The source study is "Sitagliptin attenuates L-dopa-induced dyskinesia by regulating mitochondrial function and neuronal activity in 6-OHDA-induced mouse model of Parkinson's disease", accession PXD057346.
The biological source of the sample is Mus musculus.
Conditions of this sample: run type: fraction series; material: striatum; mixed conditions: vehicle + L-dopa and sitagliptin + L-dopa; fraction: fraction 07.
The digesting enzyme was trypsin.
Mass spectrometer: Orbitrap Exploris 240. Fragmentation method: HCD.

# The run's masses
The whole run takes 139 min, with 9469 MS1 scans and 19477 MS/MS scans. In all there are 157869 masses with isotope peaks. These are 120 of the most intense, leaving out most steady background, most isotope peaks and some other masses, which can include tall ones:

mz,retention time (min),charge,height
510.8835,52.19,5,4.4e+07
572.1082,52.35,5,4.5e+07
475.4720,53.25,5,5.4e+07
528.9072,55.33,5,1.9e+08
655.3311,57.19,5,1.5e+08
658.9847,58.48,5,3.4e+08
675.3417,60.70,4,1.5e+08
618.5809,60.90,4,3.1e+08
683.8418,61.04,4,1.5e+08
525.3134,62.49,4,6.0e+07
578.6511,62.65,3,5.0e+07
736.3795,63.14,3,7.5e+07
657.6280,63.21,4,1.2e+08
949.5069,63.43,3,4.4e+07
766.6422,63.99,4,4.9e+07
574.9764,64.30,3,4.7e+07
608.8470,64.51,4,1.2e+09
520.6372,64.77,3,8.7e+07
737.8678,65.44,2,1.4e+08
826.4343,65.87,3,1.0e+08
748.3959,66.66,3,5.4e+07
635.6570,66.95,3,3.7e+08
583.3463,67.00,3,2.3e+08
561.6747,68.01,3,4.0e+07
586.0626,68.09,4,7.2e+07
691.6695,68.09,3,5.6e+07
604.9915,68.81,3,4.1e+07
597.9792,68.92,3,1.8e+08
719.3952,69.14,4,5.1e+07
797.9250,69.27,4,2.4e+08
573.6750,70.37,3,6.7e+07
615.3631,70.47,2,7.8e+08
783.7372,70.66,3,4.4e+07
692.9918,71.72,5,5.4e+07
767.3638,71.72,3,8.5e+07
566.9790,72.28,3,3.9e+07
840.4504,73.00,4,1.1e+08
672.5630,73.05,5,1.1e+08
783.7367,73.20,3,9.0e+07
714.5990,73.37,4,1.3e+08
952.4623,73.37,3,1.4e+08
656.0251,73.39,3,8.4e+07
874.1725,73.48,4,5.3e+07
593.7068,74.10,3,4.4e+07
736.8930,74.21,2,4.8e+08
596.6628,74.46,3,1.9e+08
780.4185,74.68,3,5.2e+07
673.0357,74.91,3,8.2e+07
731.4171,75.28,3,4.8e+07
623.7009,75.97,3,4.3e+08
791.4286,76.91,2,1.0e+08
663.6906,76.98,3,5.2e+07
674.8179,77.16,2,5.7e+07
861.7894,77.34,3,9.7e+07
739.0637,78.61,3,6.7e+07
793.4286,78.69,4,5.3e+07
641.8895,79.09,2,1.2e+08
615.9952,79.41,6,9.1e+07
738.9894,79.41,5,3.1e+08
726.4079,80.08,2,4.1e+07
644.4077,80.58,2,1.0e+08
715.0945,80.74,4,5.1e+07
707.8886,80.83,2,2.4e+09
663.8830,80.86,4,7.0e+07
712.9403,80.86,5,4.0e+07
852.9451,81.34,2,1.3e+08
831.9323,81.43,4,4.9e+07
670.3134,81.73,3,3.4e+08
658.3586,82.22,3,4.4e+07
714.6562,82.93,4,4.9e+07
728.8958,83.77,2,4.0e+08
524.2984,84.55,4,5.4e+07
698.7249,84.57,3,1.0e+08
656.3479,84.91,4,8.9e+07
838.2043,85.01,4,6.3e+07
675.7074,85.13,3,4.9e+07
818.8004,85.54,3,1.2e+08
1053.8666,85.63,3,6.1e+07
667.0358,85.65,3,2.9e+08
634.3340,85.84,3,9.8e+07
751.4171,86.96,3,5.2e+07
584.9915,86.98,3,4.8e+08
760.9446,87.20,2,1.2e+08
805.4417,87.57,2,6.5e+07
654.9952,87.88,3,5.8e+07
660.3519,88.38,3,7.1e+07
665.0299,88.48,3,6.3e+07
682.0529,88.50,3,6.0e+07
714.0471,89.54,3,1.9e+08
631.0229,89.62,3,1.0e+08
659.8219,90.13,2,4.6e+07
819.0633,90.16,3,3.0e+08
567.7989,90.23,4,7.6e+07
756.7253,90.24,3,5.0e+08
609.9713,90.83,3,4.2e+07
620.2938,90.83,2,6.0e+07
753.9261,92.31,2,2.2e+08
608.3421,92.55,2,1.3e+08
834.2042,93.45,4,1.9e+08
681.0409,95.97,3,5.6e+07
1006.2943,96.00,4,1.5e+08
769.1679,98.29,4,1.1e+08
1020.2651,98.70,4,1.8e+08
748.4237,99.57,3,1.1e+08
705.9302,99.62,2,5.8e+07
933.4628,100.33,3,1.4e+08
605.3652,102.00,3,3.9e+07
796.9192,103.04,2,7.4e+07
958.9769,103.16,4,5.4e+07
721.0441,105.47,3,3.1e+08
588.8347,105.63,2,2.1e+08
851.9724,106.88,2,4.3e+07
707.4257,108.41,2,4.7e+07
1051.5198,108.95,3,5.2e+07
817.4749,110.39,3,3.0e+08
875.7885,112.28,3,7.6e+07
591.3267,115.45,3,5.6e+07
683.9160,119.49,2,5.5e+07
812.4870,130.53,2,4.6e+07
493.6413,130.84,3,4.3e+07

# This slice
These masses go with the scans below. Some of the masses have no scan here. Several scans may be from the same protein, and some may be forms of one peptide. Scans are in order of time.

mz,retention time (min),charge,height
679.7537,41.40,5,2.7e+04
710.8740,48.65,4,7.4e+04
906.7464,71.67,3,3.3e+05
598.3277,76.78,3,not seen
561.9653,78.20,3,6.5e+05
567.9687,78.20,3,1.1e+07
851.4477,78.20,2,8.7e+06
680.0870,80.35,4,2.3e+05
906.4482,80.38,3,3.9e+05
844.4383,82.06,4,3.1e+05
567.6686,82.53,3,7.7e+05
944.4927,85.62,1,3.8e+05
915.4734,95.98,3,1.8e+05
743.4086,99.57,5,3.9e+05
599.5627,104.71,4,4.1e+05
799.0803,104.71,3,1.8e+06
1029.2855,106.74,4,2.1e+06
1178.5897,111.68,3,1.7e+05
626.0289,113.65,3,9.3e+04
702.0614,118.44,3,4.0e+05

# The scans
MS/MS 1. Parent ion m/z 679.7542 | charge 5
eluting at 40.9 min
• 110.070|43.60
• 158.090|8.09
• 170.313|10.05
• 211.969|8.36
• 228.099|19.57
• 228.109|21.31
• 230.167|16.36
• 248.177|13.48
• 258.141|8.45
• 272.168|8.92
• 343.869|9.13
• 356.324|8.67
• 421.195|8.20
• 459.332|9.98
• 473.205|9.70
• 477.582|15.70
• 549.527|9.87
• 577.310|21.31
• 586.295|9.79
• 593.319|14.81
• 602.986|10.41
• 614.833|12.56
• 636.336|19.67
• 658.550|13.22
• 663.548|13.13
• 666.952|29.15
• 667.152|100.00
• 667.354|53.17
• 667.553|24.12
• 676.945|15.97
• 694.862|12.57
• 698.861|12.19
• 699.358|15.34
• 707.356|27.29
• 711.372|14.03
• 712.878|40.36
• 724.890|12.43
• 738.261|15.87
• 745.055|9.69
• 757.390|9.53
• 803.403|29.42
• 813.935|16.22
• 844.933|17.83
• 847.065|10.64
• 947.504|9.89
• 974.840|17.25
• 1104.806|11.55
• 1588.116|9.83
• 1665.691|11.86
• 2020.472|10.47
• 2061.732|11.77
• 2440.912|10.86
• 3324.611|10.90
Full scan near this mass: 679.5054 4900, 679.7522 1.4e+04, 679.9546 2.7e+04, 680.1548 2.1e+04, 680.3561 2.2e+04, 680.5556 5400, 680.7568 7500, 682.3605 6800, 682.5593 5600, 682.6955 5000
Best hit: unidentified

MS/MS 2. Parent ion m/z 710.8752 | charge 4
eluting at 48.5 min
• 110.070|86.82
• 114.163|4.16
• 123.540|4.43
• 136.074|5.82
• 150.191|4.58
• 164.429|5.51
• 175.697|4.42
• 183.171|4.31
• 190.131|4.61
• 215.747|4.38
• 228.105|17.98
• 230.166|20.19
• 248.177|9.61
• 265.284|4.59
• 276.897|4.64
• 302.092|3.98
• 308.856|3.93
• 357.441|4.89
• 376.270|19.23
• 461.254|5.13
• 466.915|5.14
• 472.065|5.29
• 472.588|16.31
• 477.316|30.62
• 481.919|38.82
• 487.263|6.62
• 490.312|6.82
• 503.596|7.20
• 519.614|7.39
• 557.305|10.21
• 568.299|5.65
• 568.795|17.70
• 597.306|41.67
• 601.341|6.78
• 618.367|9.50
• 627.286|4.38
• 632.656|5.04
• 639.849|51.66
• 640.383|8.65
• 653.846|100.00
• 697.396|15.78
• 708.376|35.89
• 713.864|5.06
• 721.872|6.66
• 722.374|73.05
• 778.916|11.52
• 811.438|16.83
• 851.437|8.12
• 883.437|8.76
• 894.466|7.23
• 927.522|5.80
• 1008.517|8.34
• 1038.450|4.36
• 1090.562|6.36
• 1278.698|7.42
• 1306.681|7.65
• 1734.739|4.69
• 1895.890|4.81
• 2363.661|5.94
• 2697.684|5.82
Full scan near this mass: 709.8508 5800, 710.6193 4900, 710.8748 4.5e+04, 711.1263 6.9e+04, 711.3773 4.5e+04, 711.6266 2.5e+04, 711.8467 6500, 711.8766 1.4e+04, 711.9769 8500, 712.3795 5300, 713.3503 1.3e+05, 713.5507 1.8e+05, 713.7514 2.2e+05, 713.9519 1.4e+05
Best hit: [TMT6plex]-AADRIHQDGIHILVNM[Oxidation]NGYTK[TMT6plex] (99%)
Ions assigned: {"376.270": "y1+", "477.316": "y2+", "640.383": "y3+", "697.396": "y4+", "811.438": "y5+", "487.263": "b3+", "568.795": "b8++", "597.306": "b9++", "1306.681": "b10+", "653.846": "b10++", "722.374": "b11++", "481.919": "b11+++", "778.916": "b12++", "519.614": "b12+++", "557.305": "b13+++", "1008.517": "y7-CH4SO+", "1090.562": "y17-H2O++", "713.864": "b11-NH3++", "1278.698": "a10+", "110.070": "imm. H", "136.074": "imm. Y", "230.166": "intact tag"}

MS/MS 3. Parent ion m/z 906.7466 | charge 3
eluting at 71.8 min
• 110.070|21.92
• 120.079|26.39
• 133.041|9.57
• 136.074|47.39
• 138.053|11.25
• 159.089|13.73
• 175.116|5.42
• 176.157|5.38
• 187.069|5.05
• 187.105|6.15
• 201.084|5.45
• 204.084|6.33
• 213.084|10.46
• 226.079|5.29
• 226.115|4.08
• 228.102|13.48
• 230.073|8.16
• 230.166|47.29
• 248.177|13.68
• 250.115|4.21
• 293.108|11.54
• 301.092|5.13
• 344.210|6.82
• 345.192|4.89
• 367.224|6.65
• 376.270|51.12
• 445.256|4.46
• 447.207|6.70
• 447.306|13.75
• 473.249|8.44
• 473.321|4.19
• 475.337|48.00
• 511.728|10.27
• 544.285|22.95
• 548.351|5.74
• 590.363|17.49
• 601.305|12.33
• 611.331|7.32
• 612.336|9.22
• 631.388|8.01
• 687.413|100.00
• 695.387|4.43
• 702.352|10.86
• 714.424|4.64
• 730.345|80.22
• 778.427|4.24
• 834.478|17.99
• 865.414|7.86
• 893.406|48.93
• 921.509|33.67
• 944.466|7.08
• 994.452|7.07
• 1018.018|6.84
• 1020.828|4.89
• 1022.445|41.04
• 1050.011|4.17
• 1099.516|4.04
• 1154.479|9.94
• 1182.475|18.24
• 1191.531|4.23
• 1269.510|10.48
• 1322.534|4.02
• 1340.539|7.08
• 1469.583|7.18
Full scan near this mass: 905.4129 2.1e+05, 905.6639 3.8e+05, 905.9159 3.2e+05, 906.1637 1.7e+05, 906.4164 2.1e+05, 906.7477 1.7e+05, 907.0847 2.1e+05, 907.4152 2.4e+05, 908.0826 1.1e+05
Best hit: [TMT6plex]-DQAGEYEC[Carbamidomethyl]SAENDVSFPDVK[TMT6plex] (99%)
Ions assigned: {"376.270": "y1+", "475.337": "y2+", "590.363": "y3+", "687.413": "y4+", "344.210": "y4++", "834.478": "y5+", "921.509": "y6+", "345.192": "b1+", "473.249": "b2+", "544.285": "b3+", "601.305": "b4+", "730.345": "b5+", "893.406": "b6+", "1022.445": "b7+", "1182.475": "b8+", "1269.510": "b9+", "1340.539": "b10+", "1469.583": "b11+", "1322.534": "b10-H2O+", "445.256": "a2+", "702.352": "a5+", "865.414": "a6+", "994.452": "a7+", "1154.479": "a8+", "187.069": "int. GE", "187.105": "int. VS", "201.084": "int. AE", "213.084": "int. PD", "230.073": "int. ND", "293.108": "int. EY", "120.079": "imm. F", "133.041": "imm. C(cam)", "136.074": "imm. Y", "230.166": "intact tag"}

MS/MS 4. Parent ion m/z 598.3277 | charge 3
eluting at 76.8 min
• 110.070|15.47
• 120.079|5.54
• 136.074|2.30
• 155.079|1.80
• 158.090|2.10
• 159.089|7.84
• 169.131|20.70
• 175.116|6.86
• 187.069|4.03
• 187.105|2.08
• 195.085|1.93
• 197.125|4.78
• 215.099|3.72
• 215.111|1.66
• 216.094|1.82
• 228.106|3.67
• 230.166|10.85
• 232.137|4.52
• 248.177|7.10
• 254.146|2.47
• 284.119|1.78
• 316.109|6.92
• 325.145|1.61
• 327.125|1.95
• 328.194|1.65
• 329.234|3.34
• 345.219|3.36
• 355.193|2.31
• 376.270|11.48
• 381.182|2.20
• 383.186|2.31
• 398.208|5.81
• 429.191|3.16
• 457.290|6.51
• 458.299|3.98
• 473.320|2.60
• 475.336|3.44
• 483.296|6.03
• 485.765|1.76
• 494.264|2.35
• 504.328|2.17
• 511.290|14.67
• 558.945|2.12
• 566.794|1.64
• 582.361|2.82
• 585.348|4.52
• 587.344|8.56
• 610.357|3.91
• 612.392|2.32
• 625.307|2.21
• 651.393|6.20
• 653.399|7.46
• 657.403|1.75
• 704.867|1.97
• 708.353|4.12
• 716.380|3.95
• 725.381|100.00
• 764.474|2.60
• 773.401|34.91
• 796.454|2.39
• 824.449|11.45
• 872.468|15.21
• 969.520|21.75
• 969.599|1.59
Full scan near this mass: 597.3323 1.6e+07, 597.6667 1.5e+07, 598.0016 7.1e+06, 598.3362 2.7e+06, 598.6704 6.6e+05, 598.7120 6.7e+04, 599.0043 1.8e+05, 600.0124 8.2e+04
Best hit: unassigned

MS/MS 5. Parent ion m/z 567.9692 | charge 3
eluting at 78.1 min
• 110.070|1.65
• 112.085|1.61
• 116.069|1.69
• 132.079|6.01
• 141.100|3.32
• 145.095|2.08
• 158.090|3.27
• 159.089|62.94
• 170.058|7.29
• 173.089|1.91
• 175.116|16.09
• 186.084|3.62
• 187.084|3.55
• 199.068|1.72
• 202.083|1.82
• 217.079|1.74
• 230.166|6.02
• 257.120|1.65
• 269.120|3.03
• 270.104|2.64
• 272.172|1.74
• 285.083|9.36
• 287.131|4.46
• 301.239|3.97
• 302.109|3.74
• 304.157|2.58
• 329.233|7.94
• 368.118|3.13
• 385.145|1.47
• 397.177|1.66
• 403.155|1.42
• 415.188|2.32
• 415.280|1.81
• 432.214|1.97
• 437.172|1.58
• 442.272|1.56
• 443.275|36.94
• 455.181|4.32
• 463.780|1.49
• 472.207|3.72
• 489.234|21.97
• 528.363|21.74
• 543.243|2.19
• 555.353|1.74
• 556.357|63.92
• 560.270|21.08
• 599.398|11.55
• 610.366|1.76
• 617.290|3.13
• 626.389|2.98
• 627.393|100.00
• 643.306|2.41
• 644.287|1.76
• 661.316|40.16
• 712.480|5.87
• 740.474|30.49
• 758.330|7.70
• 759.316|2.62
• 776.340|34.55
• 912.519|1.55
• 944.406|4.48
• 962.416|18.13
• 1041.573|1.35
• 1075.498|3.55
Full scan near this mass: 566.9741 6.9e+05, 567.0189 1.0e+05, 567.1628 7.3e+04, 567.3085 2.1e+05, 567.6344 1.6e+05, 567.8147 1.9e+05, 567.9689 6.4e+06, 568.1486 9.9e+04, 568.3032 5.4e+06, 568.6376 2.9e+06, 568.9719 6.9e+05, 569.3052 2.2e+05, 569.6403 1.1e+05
Best hit: [TMT6plex]-VNLAIWDTAGQER (99%)
Ions assigned: {"175.116": "y1+", "304.157": "y2+", "432.214": "y3+", "489.234": "y4+", "560.270": "y5+", "661.316": "y6+", "776.340": "y7+", "962.416": "y8+", "1075.498": "y9+", "329.233": "b1+", "443.275": "b2+", "556.357": "b3+", "627.393": "b4+", "740.474": "b5+", "1041.573": "b7+", "158.090": "y1-NH3+", "287.131": "y2-NH3+", "415.188": "y3-NH3+", "472.207": "y4-NH3+", "543.243": "y5-NH3+", "643.306": "y6-H2O+", "644.287": "y6-NH3+", "758.330": "y7-H2O+", "759.316": "y7-NH3+", "944.406": "y8-H2O+", "610.366": "b4-NH3+", "301.239": "a1+", "415.280": "a2+", "528.363": "a3+", "599.398": "a4+", "712.480": "a5+", "145.095": "int. TA-CO", "173.089": "int. TA", "186.084": "int. GQ", "199.068": "int. DT-H2O", "217.079": "int. DT", "257.120": "int. AGQ", "302.109": "int. WD", "385.145": "int. WDT-H2O", "403.155": "int. WDT", "112.085": "imm. R-NH3", "159.089": "imm. W", "230.166": "intact tag"}

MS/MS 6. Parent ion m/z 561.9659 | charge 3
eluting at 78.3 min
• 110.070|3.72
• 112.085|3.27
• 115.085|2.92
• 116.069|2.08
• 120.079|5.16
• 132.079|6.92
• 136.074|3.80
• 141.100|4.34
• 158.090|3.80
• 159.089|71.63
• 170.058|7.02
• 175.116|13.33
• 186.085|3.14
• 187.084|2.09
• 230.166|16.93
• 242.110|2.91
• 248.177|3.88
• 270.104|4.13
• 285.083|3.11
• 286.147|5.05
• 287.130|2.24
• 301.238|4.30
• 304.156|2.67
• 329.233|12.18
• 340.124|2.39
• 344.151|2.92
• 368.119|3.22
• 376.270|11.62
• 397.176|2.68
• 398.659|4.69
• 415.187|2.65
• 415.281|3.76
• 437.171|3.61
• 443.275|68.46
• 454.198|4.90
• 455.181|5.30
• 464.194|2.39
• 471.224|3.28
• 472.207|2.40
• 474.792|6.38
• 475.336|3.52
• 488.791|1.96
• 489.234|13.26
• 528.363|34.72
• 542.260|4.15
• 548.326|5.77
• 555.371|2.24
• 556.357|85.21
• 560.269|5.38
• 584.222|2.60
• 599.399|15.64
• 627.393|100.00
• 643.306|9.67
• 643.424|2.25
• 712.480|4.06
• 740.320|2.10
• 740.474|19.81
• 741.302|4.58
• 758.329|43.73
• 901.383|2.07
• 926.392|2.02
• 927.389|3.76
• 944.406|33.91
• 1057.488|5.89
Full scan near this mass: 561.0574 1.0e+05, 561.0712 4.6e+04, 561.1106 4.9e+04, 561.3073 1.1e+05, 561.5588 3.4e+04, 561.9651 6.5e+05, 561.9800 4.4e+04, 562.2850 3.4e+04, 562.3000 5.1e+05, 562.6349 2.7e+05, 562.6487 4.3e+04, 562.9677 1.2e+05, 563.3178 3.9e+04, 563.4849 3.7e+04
Against scan 5, the neutral mass is about 18.01 Da lighter. Shared peaks include that scan's b2+, b3+, b4+, b5+, y1+, y2+, y4+ and y5+. Moved by the same mass: scan 5's y6+ to 643.306, y7+ to 758.329, y8+ to 944.406, y9+ to 1057.488.
Best hit: [TMT6plex]-VNLAIWDT[Dehydrated]AGQER (80%); [TMT6plex]-VNLAIWD[Dehydrated]TAGQER (10%)
Localization is not certain.
Ions assigned, taking the likeliest candidate: {"175.116": "y1+", "304.156": "y2+", "489.234": "y4+", "560.269": "y5+", "643.306": "y6+", "758.329": "y7+", "944.406": "y8+", "1057.488": "y9+", "329.233": "b1+", "443.275": "b2+", "556.357": "b3+", "627.393": "b4+", "740.474": "b5+", "158.090": "y1-NH3+", "286.147": "y2-H2O+", "287.130": "y2-NH3+", "415.187": "y3-NH3+", "471.224": "y4-H2O+", "472.207": "y4-NH3+", "542.260": "y5-H2O+", "740.320": "y7-H2O+", "741.302": "y7-NH3+", "926.392": "y8-H2O+", "927.389": "y8-NH3+", "464.194": "y8-NH3++", "301.238": "a1+", "415.281": "a2+", "528.363": "a3+", "599.399": "a4+", "712.480": "a5+", "186.085": "int. GQ", "270.104": "int. DT[Dehydrated]A", "112.085": "imm. R-NH3", "159.089": "imm. W", "230.166": "intact tag"}

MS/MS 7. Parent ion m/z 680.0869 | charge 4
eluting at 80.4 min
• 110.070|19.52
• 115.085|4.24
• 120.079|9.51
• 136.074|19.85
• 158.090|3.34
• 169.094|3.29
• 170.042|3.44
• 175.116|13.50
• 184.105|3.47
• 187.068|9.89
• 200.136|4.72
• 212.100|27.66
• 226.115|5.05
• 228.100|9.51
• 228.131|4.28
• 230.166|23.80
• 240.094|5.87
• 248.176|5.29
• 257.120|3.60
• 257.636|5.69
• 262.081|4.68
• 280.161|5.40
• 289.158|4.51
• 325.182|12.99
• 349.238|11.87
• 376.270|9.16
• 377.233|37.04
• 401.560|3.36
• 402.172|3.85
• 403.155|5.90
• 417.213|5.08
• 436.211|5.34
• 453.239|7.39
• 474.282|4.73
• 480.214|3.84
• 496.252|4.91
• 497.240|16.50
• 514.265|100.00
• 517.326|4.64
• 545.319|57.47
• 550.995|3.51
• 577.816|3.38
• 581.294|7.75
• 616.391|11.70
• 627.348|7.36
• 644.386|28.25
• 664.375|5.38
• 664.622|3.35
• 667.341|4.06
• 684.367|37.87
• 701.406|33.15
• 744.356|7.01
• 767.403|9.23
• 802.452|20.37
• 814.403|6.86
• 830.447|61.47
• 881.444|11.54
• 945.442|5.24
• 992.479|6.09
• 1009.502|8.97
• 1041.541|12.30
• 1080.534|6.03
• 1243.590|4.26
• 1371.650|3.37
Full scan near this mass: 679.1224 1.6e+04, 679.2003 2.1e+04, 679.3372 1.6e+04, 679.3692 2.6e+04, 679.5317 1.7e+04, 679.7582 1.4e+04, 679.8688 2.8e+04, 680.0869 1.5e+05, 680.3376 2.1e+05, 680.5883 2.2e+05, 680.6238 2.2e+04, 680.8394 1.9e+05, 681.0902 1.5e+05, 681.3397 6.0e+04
Best hit: [TMT6plex]-FPAVGEPNIQQYAQNM[Oxidation]GLPQNR (99%)
Ions assigned: {"175.116": "y1+", "289.158": "y2+", "417.213": "y3+", "514.265": "y4+", "257.636": "y4++", "627.348": "y5+", "684.367": "y6+", "945.442": "y8+", "377.233": "b1+", "474.282": "b2+", "545.319": "b3+", "644.386": "b4+", "701.406": "b5+", "830.447": "b6+", "1041.541": "b8+", "158.090": "y1-NH3+", "496.252": "y4-H2O+", "497.240": "y4-NH3+", "667.341": "y6-NH3+", "767.403": "y7-CH4SO+", "881.444": "y8-CH4SO+", "1009.502": "y9-CH4SO+", "1080.534": "y10-CH4SO+", "1243.590": "y11-CH4SO+", "1371.650": "y12-CH4SO+", "349.238": "a1+", "517.326": "a3+", "616.391": "a4+", "802.452": "a6+", "169.094": "int. PA", "184.105": "int. PN-CO", "187.068": "int. GE", "200.136": "int. NI-CO", "212.100": "int. PN", "226.115": "int. PQ", "228.131": "int. NI", "257.120": "int. QQ", "262.081": "int. NM[Oxidation]", "325.182": "int. PNI", "453.239": "int. PNIQ", "581.294": "int. PNIQQ", "744.356": "int. PNIQQY", "120.079": "imm. F", "136.074": "imm. Y", "230.166": "intact tag"}

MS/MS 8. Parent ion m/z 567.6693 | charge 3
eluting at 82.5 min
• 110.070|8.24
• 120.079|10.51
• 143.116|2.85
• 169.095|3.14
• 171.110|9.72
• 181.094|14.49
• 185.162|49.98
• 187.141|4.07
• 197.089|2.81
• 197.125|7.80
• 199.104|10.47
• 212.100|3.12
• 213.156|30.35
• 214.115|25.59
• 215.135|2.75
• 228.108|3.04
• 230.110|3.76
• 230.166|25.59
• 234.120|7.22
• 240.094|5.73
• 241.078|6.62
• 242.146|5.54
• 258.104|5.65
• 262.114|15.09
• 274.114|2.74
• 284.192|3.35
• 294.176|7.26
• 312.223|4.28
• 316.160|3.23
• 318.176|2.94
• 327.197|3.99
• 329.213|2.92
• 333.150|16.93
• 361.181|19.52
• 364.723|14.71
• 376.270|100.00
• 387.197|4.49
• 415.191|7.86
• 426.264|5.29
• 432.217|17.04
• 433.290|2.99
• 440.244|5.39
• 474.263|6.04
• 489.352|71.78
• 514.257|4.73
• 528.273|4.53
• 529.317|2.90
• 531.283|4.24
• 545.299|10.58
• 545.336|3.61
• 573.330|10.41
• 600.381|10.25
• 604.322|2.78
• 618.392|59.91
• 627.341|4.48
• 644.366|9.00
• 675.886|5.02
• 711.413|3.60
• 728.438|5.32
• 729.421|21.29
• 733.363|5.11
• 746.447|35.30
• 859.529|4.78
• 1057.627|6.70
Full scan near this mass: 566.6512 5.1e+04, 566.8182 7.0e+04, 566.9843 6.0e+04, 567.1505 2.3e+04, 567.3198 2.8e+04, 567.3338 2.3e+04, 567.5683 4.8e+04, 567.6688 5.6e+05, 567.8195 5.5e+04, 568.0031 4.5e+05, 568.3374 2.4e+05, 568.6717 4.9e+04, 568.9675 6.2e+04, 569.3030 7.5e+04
Best hit: VIVNFAPTIQEIK[TMT6plex] (99%)
Ions assigned: {"376.270": "y1+", "489.352": "y2+", "618.392": "y3+", "746.447": "y4+", "859.529": "y5+", "1057.627": "y7+", "529.317": "y7++", "213.156": "b2+", "312.223": "b3+", "426.264": "b4+", "573.330": "b5+", "644.366": "b6+", "600.381": "y3-H2O+", "728.438": "y4-H2O+", "729.421": "y4-NH3+", "364.723": "y4-H2O++", "627.341": "b6-NH3+", "185.162": "a2+", "545.336": "a5+", "169.095": "int. AP", "171.110": "int. PT-CO", "181.094": "int. PT-H2O", "187.141": "int. TI-CO", "197.125": "int. TI-H2O", "199.104": "int. PT", "214.115": "int. VN", "215.135": "int. TI", "230.110": "int. QE-CO", "234.120": "int. NF-CO", "240.094": "int. QE-H2O", "242.146": "int. IQ", "258.104": "int. QE", "262.114": "int. NF", "316.160": "int. FAP", "327.197": "int. IVN", "333.150": "int. NFA", "361.181": "int. VNF", "432.217": "int. VNFA", "440.244": "int. PTIQ", "474.263": "int. IVNF", "120.079": "imm. F", "230.166": "intact tag"}

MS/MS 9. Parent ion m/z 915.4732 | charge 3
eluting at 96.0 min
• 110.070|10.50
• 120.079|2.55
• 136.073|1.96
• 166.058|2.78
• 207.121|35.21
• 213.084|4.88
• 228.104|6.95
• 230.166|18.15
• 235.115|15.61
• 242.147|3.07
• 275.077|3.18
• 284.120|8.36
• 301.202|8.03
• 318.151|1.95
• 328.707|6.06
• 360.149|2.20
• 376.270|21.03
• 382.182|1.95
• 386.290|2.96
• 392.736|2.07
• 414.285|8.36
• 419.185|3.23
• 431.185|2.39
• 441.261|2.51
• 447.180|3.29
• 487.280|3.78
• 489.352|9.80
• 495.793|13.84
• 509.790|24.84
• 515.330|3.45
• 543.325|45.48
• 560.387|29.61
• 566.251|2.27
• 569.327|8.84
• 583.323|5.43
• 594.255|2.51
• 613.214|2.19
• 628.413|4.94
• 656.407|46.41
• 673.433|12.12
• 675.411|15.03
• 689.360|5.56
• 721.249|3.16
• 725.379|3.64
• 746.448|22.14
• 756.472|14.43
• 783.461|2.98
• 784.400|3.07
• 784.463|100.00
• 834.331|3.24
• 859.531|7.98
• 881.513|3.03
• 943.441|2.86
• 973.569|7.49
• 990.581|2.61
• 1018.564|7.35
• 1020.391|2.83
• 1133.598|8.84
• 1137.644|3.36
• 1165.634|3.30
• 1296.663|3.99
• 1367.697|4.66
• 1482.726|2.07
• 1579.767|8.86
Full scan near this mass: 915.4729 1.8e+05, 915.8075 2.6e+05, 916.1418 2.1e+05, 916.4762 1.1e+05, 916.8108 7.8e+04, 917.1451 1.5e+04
Best hit: [TMT6plex]-AIELQPHFPDAYC[Carbamidomethyl]NLAN[Deamidated]ALK[TMT6plex] (99%)
Ions assigned: {"376.270": "y1+", "489.352": "y2+", "560.387": "y3+", "675.411": "y4+", "746.448": "y5+", "859.531": "y6+", "973.569": "y7+", "1133.598": "y8+", "1296.663": "y9+", "1367.697": "y10+", "1482.726": "y11+", "1579.767": "y12+", "301.202": "b1+", "414.285": "b2+", "543.325": "b3+", "656.407": "b4+", "784.463": "b5+", "881.513": "b6+", "1018.564": "b7+", "509.790": "b7++", "1165.634": "b8+", "583.323": "b8++", "689.360": "b10++", "943.441": "b14++", "386.290": "a2+", "515.330": "a3+", "628.413": "a4+", "756.472": "a5+", "990.581": "a7+", "1137.644": "a8+", "207.121": "int. PH-CO", "213.084": "int. PD", "235.115": "int. PH", "242.147": "int. LQ", "275.077": "int. C[Carbamidomethyl]N", "284.120": "int. PDA", "360.149": "int. FPD", "382.182": "int. PHF", "431.185": "int. FPDA", "447.180": "int. PDAY", "594.255": "int. PHFPD", "721.249": "int. PDAYC[Carbamidomethyl]N", "110.070": "imm. H", "120.079": "imm. F", "136.073": "imm. Y", "230.166": "intact tag"}

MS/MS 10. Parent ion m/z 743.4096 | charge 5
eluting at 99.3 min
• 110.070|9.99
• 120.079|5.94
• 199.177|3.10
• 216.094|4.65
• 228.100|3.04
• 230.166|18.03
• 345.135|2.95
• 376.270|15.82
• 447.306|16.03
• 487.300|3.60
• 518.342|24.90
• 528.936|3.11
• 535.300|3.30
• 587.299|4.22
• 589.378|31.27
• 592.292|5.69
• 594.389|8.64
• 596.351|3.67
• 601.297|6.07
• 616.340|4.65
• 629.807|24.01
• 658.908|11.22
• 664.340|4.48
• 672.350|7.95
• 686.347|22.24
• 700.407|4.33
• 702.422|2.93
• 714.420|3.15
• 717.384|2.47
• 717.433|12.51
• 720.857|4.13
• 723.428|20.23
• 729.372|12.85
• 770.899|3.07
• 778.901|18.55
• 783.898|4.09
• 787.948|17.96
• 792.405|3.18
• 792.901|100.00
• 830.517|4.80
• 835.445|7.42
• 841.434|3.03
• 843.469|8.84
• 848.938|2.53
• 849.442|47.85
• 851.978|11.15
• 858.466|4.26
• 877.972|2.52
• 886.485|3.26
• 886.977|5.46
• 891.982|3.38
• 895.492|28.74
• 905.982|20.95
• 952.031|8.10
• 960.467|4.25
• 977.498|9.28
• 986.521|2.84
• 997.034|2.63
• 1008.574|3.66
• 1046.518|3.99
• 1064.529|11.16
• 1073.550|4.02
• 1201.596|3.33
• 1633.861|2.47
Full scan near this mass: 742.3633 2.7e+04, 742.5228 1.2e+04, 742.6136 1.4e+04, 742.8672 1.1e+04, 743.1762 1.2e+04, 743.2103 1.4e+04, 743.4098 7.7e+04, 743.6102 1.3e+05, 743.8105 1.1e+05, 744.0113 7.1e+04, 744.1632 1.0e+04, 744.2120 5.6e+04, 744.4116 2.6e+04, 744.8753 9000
Best hit: [TMT6plex]-AYAEELASHGLNVILISQEEEK[TMT6plex]LQAAAK[TMT6plex] (99%)
Ions assigned: {"376.270": "y1+", "447.306": "y2+", "518.342": "y3+", "589.378": "y4+", "717.433": "y5+", "830.517": "y6+", "594.389": "y7++", "658.908": "y8++", "723.428": "y9++", "787.948": "y10++", "851.978": "y11++", "895.492": "y12++", "952.031": "y13++", "1008.574": "y14++", "535.300": "b3+", "664.340": "b4+", "977.498": "b7+", "1064.529": "b8+", "1201.596": "b9+", "601.297": "b9++", "629.807": "b10++", "686.347": "b11++", "792.901": "b13++", "849.442": "b14++", "905.982": "b15++", "1633.861": "b26++", "700.407": "y5-NH3+", "714.420": "y9-H2O++", "843.469": "y11-NH3++", "886.485": "y12-H2O++", "886.977": "y12-NH3++", "1046.518": "b8-H2O+", "592.292": "b9-H2O++", "783.898": "b13-H2O++", "997.034": "b17-H2O++", "216.094": "int. SQ", "345.135": "int. SQE", "487.300": "int. EK[TMT6plex]", "616.340": "int. EEK[TMT6plex]", "110.070": "imm. H", "230.166": "intact tag"}

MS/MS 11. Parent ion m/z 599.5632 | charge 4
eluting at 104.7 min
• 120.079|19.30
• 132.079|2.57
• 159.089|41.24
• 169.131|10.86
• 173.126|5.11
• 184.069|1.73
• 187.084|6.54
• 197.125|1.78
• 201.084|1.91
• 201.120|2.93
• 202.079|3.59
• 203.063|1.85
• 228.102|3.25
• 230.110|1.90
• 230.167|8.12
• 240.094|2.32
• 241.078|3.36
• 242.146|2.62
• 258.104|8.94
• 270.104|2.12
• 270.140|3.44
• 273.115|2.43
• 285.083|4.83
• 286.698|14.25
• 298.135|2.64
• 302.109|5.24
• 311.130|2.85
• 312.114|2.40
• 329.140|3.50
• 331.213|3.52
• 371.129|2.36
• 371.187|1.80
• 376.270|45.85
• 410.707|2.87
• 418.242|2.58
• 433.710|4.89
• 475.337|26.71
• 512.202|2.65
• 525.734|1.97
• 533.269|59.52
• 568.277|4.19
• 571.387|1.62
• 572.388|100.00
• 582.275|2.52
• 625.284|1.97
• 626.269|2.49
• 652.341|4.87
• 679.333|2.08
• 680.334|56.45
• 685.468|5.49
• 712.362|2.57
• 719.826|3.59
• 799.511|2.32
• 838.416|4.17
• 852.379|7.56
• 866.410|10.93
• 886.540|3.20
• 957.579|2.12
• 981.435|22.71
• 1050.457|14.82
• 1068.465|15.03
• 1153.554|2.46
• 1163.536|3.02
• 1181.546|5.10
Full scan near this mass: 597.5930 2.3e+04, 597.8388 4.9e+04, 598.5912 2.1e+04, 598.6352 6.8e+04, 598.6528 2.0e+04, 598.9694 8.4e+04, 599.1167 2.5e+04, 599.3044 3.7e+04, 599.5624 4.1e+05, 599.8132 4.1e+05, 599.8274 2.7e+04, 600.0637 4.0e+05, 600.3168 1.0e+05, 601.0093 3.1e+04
Best hit: [TMT6plex]-TSDFWDSLQEASNLPVK[TMT6plex] (99%)
Ions assigned: {"376.270": "y1+", "475.337": "y2+", "572.388": "y3+", "286.698": "y3++", "685.468": "y4+", "799.511": "y5+", "886.540": "y6+", "957.579": "y7+", "331.213": "b1+", "418.242": "b2+", "533.269": "b3+", "680.334": "b4+", "866.410": "b5+", "981.435": "b6+", "1068.465": "b7+", "1181.546": "b8+", "1050.457": "b7-H2O+", "1163.536": "b8-H2O+", "652.341": "a4+", "838.416": "a5+", "1153.554": "a8+", "169.131": "int. PV-CO", "173.126": "int. SL-CO", "184.069": "int. SN-H2O", "197.125": "int. PV", "201.084": "int. EA", "201.120": "int. SL", "202.079": "int. SN", "203.063": "int. SD", "230.110": "int. QE-CO", "240.094": "int. QE-H2O", "242.146": "int. LQ", "258.104": "int. QE", "273.115": "int. ASN", "302.109": "int. WD", "311.130": "int. QEA-H2O", "329.140": "int. QEA", "371.187": "int. LQE", "120.079": "imm. F", "159.089": "imm. W", "230.167": "intact tag"}

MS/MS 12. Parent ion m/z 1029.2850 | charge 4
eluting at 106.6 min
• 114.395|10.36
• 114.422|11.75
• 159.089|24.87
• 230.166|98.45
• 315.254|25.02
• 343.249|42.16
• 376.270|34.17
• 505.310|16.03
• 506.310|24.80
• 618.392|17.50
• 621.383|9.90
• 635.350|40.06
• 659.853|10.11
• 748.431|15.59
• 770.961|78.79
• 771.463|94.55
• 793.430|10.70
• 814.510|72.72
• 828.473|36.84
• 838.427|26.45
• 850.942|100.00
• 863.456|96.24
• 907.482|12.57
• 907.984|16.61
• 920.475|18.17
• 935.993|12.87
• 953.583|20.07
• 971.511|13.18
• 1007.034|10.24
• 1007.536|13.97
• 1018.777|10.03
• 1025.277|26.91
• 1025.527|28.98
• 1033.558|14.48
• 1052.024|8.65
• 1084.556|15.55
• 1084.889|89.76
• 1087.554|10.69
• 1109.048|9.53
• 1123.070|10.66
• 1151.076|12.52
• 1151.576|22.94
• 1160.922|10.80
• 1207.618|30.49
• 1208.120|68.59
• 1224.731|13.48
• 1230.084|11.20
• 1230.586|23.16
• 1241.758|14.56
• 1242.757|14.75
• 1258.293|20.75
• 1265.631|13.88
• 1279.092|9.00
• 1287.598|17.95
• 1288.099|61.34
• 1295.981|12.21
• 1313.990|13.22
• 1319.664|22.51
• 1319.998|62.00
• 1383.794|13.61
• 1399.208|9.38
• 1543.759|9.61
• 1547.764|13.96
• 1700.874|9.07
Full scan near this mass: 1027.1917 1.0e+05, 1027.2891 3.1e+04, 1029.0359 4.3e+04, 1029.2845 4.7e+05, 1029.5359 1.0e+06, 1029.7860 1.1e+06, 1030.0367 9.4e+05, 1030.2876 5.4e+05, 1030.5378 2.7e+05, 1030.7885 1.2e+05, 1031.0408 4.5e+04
Best hit: [TMT6plex]-LYELDGLREGPIDLGAC[Carbamidomethyl]NQDDWITAVRPVIEK[TMT6plex] (99%)
Ions assigned: {"376.270": "y1+", "505.310": "y2+", "618.392": "y3+", "814.510": "y5+", "1241.758": "y9+", "621.383": "y9++", "770.961": "y11++", "828.473": "y12++", "1007.034": "y15++", "1151.076": "y18++", "1207.618": "y19++", "1084.556": "y27+++", "343.249": "b1+", "506.310": "b2+", "635.350": "b3+", "748.431": "b4+", "863.456": "b5+", "920.475": "b6+", "1033.558": "b7+", "659.853": "b9++", "793.430": "b12++", "1700.874": "b13+", "850.942": "b13++", "907.482": "b14++", "935.993": "b15++", "971.511": "b16++", "1230.084": "b20++", "1287.598": "b21++", "953.583": "y6-NH3+", "1224.731": "y9-NH3+", "1279.092": "b21-NH3++", "315.254": "a1+", "159.089": "imm. W", "230.166": "intact tag", "771.463": "y11++ iso1", "907.984": "b14++ iso1", "1007.536": "y15++ iso1", "1151.576": "y18++ iso1", "1208.120": "y19++ iso1", "1230.586": "b20++ iso1", "1242.757": "y9+ iso1"}

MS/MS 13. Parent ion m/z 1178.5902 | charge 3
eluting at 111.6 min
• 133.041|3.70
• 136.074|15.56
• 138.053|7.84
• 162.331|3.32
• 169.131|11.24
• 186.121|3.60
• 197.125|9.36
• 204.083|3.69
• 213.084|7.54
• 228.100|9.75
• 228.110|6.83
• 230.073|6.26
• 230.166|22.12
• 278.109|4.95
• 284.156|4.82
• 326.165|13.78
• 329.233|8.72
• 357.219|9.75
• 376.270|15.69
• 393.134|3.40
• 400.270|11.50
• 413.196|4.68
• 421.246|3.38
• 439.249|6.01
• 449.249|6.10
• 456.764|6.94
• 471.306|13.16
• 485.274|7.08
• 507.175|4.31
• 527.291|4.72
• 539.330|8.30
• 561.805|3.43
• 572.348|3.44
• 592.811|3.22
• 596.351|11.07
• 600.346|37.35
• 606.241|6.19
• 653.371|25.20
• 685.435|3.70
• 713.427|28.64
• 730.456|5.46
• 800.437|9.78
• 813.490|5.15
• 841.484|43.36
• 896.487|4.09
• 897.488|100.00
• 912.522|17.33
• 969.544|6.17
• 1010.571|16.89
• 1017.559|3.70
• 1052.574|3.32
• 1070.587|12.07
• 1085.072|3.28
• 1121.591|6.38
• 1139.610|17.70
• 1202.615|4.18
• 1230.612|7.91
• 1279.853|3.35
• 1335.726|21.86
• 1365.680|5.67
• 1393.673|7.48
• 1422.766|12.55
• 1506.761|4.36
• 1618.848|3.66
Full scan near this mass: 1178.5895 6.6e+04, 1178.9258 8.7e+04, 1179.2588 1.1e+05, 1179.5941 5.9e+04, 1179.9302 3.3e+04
Best hit: [TMT6plex]-VAAELQAGTC[Carbamidomethyl]YINN[Deamidated]YNVSPVELPFGGYK[TMT6plex] (35%); [TMT6plex]-VAAELQAGTC[Carbamidomethyl]YIN[Deamidated]NYNVSPVELPFGGYK[TMT6plex] (30%); [TMT6plex]-VAAELQAGTC[Carbamidomethyl]YINNYN[Deamidated]VSPVELPFGGYK[TMT6plex] (20%); [TMT6plex]-VAAELQAGTC[Carbamidomethyl]YINNYNVSPVELPFGGYK[TMT6plex] selected as M+1 (10%)
Either deamidation, or the instrument picked a heavier isotope.
Ions assigned, taking the likeliest candidate: {"376.270": "y1+", "539.330": "y2+", "596.351": "y3+", "653.371": "y4+", "800.437": "y5+", "897.488": "y6+", "449.249": "y6++", "1010.571": "y7+", "1139.610": "y8+", "1335.726": "y10+", "1422.766": "y11+", "329.233": "b1+", "400.270": "b2+", "471.306": "b3+", "600.346": "b4+", "713.427": "b5+", "841.484": "b6+", "912.522": "b7+", "969.544": "b8+", "1070.587": "b9+", "1230.612": "b10+", "1393.673": "b11+", "1506.761": "b12+", "1121.591": "y8-H2O+", "1618.848": "y13-NH3+", "1052.574": "b9-H2O+", "572.348": "a4+", "685.435": "a5+", "813.490": "a6+", "1202.615": "a10+", "1365.680": "a11+", "169.131": "int. PV-CO", "197.125": "int. PV", "230.073": "int. NN[Deamidated]", "278.109": "int. YN", "284.156": "int. VSP", "326.165": "int. PVE", "393.134": "int. NN[Deamidated]Y", "413.196": "int. SPVE", "439.249": "int. PVEL", "507.175": "int. NN[Deamidated]YN", "133.041": "imm. C(cam)", "136.074": "imm. Y", "230.166": "intact tag"}

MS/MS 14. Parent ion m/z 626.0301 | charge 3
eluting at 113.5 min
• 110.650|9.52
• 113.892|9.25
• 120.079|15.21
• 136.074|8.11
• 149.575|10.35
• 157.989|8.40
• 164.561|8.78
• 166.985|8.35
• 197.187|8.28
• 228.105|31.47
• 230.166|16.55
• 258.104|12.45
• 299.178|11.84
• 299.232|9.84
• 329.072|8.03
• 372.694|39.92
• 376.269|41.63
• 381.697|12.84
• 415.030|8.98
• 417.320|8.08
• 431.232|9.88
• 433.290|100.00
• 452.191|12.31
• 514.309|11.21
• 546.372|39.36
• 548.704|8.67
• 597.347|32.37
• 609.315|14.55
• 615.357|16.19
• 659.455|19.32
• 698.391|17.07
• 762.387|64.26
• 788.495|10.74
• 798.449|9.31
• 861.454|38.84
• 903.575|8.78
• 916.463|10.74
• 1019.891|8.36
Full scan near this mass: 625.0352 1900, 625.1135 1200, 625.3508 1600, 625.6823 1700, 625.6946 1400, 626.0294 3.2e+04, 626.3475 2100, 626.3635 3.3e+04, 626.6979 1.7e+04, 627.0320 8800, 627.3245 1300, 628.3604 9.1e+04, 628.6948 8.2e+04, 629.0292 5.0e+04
Best hit: [TMT6plex]-NGLTM[Oxidation]VVQELLGK[TMT6plex] (99%)
Ions assigned: {"376.269": "y1+", "433.290": "y2+", "546.372": "y3+", "659.455": "y4+", "788.495": "y5+", "514.309": "b3+", "615.357": "b4+", "762.387": "b5+", "861.454": "b6+", "597.347": "b4-H2O+", "698.391": "b5-CH4SO+", "258.104": "int. QE", "230.166": "intact tag"}

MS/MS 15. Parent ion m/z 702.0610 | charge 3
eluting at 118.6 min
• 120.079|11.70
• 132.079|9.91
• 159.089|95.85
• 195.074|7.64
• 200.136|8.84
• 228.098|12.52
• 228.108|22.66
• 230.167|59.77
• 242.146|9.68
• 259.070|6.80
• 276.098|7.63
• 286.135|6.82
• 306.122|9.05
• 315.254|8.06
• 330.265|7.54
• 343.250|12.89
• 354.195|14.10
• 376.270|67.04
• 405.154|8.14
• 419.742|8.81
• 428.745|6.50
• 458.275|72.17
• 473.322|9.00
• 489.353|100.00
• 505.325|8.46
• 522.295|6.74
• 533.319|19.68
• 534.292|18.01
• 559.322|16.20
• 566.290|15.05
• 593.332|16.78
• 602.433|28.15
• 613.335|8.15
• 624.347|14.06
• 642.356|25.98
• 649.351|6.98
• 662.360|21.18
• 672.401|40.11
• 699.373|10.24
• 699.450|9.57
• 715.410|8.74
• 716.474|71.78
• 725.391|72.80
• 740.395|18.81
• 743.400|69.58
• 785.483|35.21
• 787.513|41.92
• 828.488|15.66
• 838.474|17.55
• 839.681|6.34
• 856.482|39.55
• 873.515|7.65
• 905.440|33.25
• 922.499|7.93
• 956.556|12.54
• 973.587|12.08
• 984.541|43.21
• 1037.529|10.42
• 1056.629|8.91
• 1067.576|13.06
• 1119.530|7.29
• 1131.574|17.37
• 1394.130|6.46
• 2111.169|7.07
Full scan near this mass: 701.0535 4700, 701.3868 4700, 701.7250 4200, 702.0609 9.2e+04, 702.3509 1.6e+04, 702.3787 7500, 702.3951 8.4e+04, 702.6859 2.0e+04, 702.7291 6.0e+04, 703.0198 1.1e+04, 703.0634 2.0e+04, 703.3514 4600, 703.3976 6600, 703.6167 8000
Best hit: [TMT6plex]-IDPSTLQM[Oxidation]WANILK[TMT6plex] (99%)
Ions assigned: {"376.270": "y1+", "489.353": "y2+", "602.433": "y3+", "716.474": "y4+", "787.513": "y5+", "973.587": "y6+", "343.250": "b1+", "458.275": "b2+", "642.356": "b4+", "743.400": "b5+", "856.482": "b6+", "984.541": "b7+", "1131.574": "b8+", "699.450": "y4-NH3+", "956.556": "y6-NH3+", "1056.629": "y7-CH4SO+", "624.347": "b4-H2O+", "725.391": "b5-H2O+", "838.474": "b6-H2O+", "1067.576": "b8-CH4SO+", "315.254": "a1+", "715.410": "a5+", "828.488": "a6+", "242.146": "int. LQ", "276.098": "int. QM[Oxidation]", "286.135": "int. PST", "405.154": "int. M[Oxidation]WA", "159.089": "imm. W", "230.167": "intact tag"}

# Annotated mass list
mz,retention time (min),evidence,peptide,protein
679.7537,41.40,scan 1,unassigned,-
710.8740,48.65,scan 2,[TMT6plex]-AADRIHQDGIHILVNM[Oxidation]NGYTK[TMT6plex],Ogt
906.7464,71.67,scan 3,[TMT6plex]-DQAGEYEC[Carbamidomethyl]SAENDVSFPDVK[TMT6plex],Negr1
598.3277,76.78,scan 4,unassigned,-
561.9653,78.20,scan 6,[TMT6plex]-VNLAIWDT[Dehydrated]AGQER (site uncertain),Rab21
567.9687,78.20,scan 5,[TMT6plex]-VNLAIWDTAGQER,Rab21
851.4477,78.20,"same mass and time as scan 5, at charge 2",[TMT6plex]-VNLAIWDTAGQER,Rab21
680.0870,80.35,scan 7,[TMT6plex]-FPAVGEPNIQQYAQNM[Oxidation]GLPQNR,Ogt
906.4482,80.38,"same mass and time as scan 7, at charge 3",[TMT6plex]-FPAVGEPNIQQYAQNM[Oxidation]GLPQNR,Ogt
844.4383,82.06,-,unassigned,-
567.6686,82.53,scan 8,VIVNFAPTIQEIK[TMT6plex],Negr1
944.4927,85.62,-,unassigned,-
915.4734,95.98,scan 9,[TMT6plex]-AIELQPHFPDAYC[Carbamidomethyl]NLAN[Deamidated]ALK[TMT6plex],Ogt
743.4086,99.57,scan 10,[TMT6plex]-AYAEELASHGLNVILISQEEEK[TMT6plex]LQAAAK[TMT6plex],Hsdl1
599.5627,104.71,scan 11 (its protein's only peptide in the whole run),[TMT6plex]-TSDFWDSLQEASNLPVK[TMT6plex],Enpep (rests on one peptide)
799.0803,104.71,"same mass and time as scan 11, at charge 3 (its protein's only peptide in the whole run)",[TMT6plex]-TSDFWDSLQEASNLPVK[TMT6plex],Enpep (rests on one peptide)
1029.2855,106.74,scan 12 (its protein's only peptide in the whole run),[TMT6plex]-LYELDGLREGPIDLGAC[Carbamidomethyl]NQDDWITAVRPVIEK[TMT6plex],Uchl5 (rests on one peptide)
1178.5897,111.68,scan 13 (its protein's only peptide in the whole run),[TMT6plex]-VAAELQAGTC[Carbamidomethyl]YINN[Deamidated]YNVSPVELPFGGYK[TMT6plex] (uncertain),Aldh9a1 (rests on one peptide)
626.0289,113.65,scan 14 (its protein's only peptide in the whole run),[TMT6plex]-NGLTM[Oxidation]VVQELLGK[TMT6plex],Ankrd28 (rests on one peptide)
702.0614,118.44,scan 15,[TMT6plex]-IDPSTLQM[Oxidation]WANILK[TMT6plex],Ogt

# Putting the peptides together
- Scans 2, 7, 9 and 15: 4 peptides of UDP-N-acetylglucosamine--peptide N-acetylglucosaminyltransferase 110 kDa subunit (Ogt, Q8CGY8). These scans cover residues 285-304, 624-644, 853-866 and 878-899 of its 1046 residues.
- Scans 3 and 8: 2 peptides of Neuronal growth regulator 1 (Negr1, Q80Z24). These scans cover residues 190-209 and 213-225 of its 348 residues.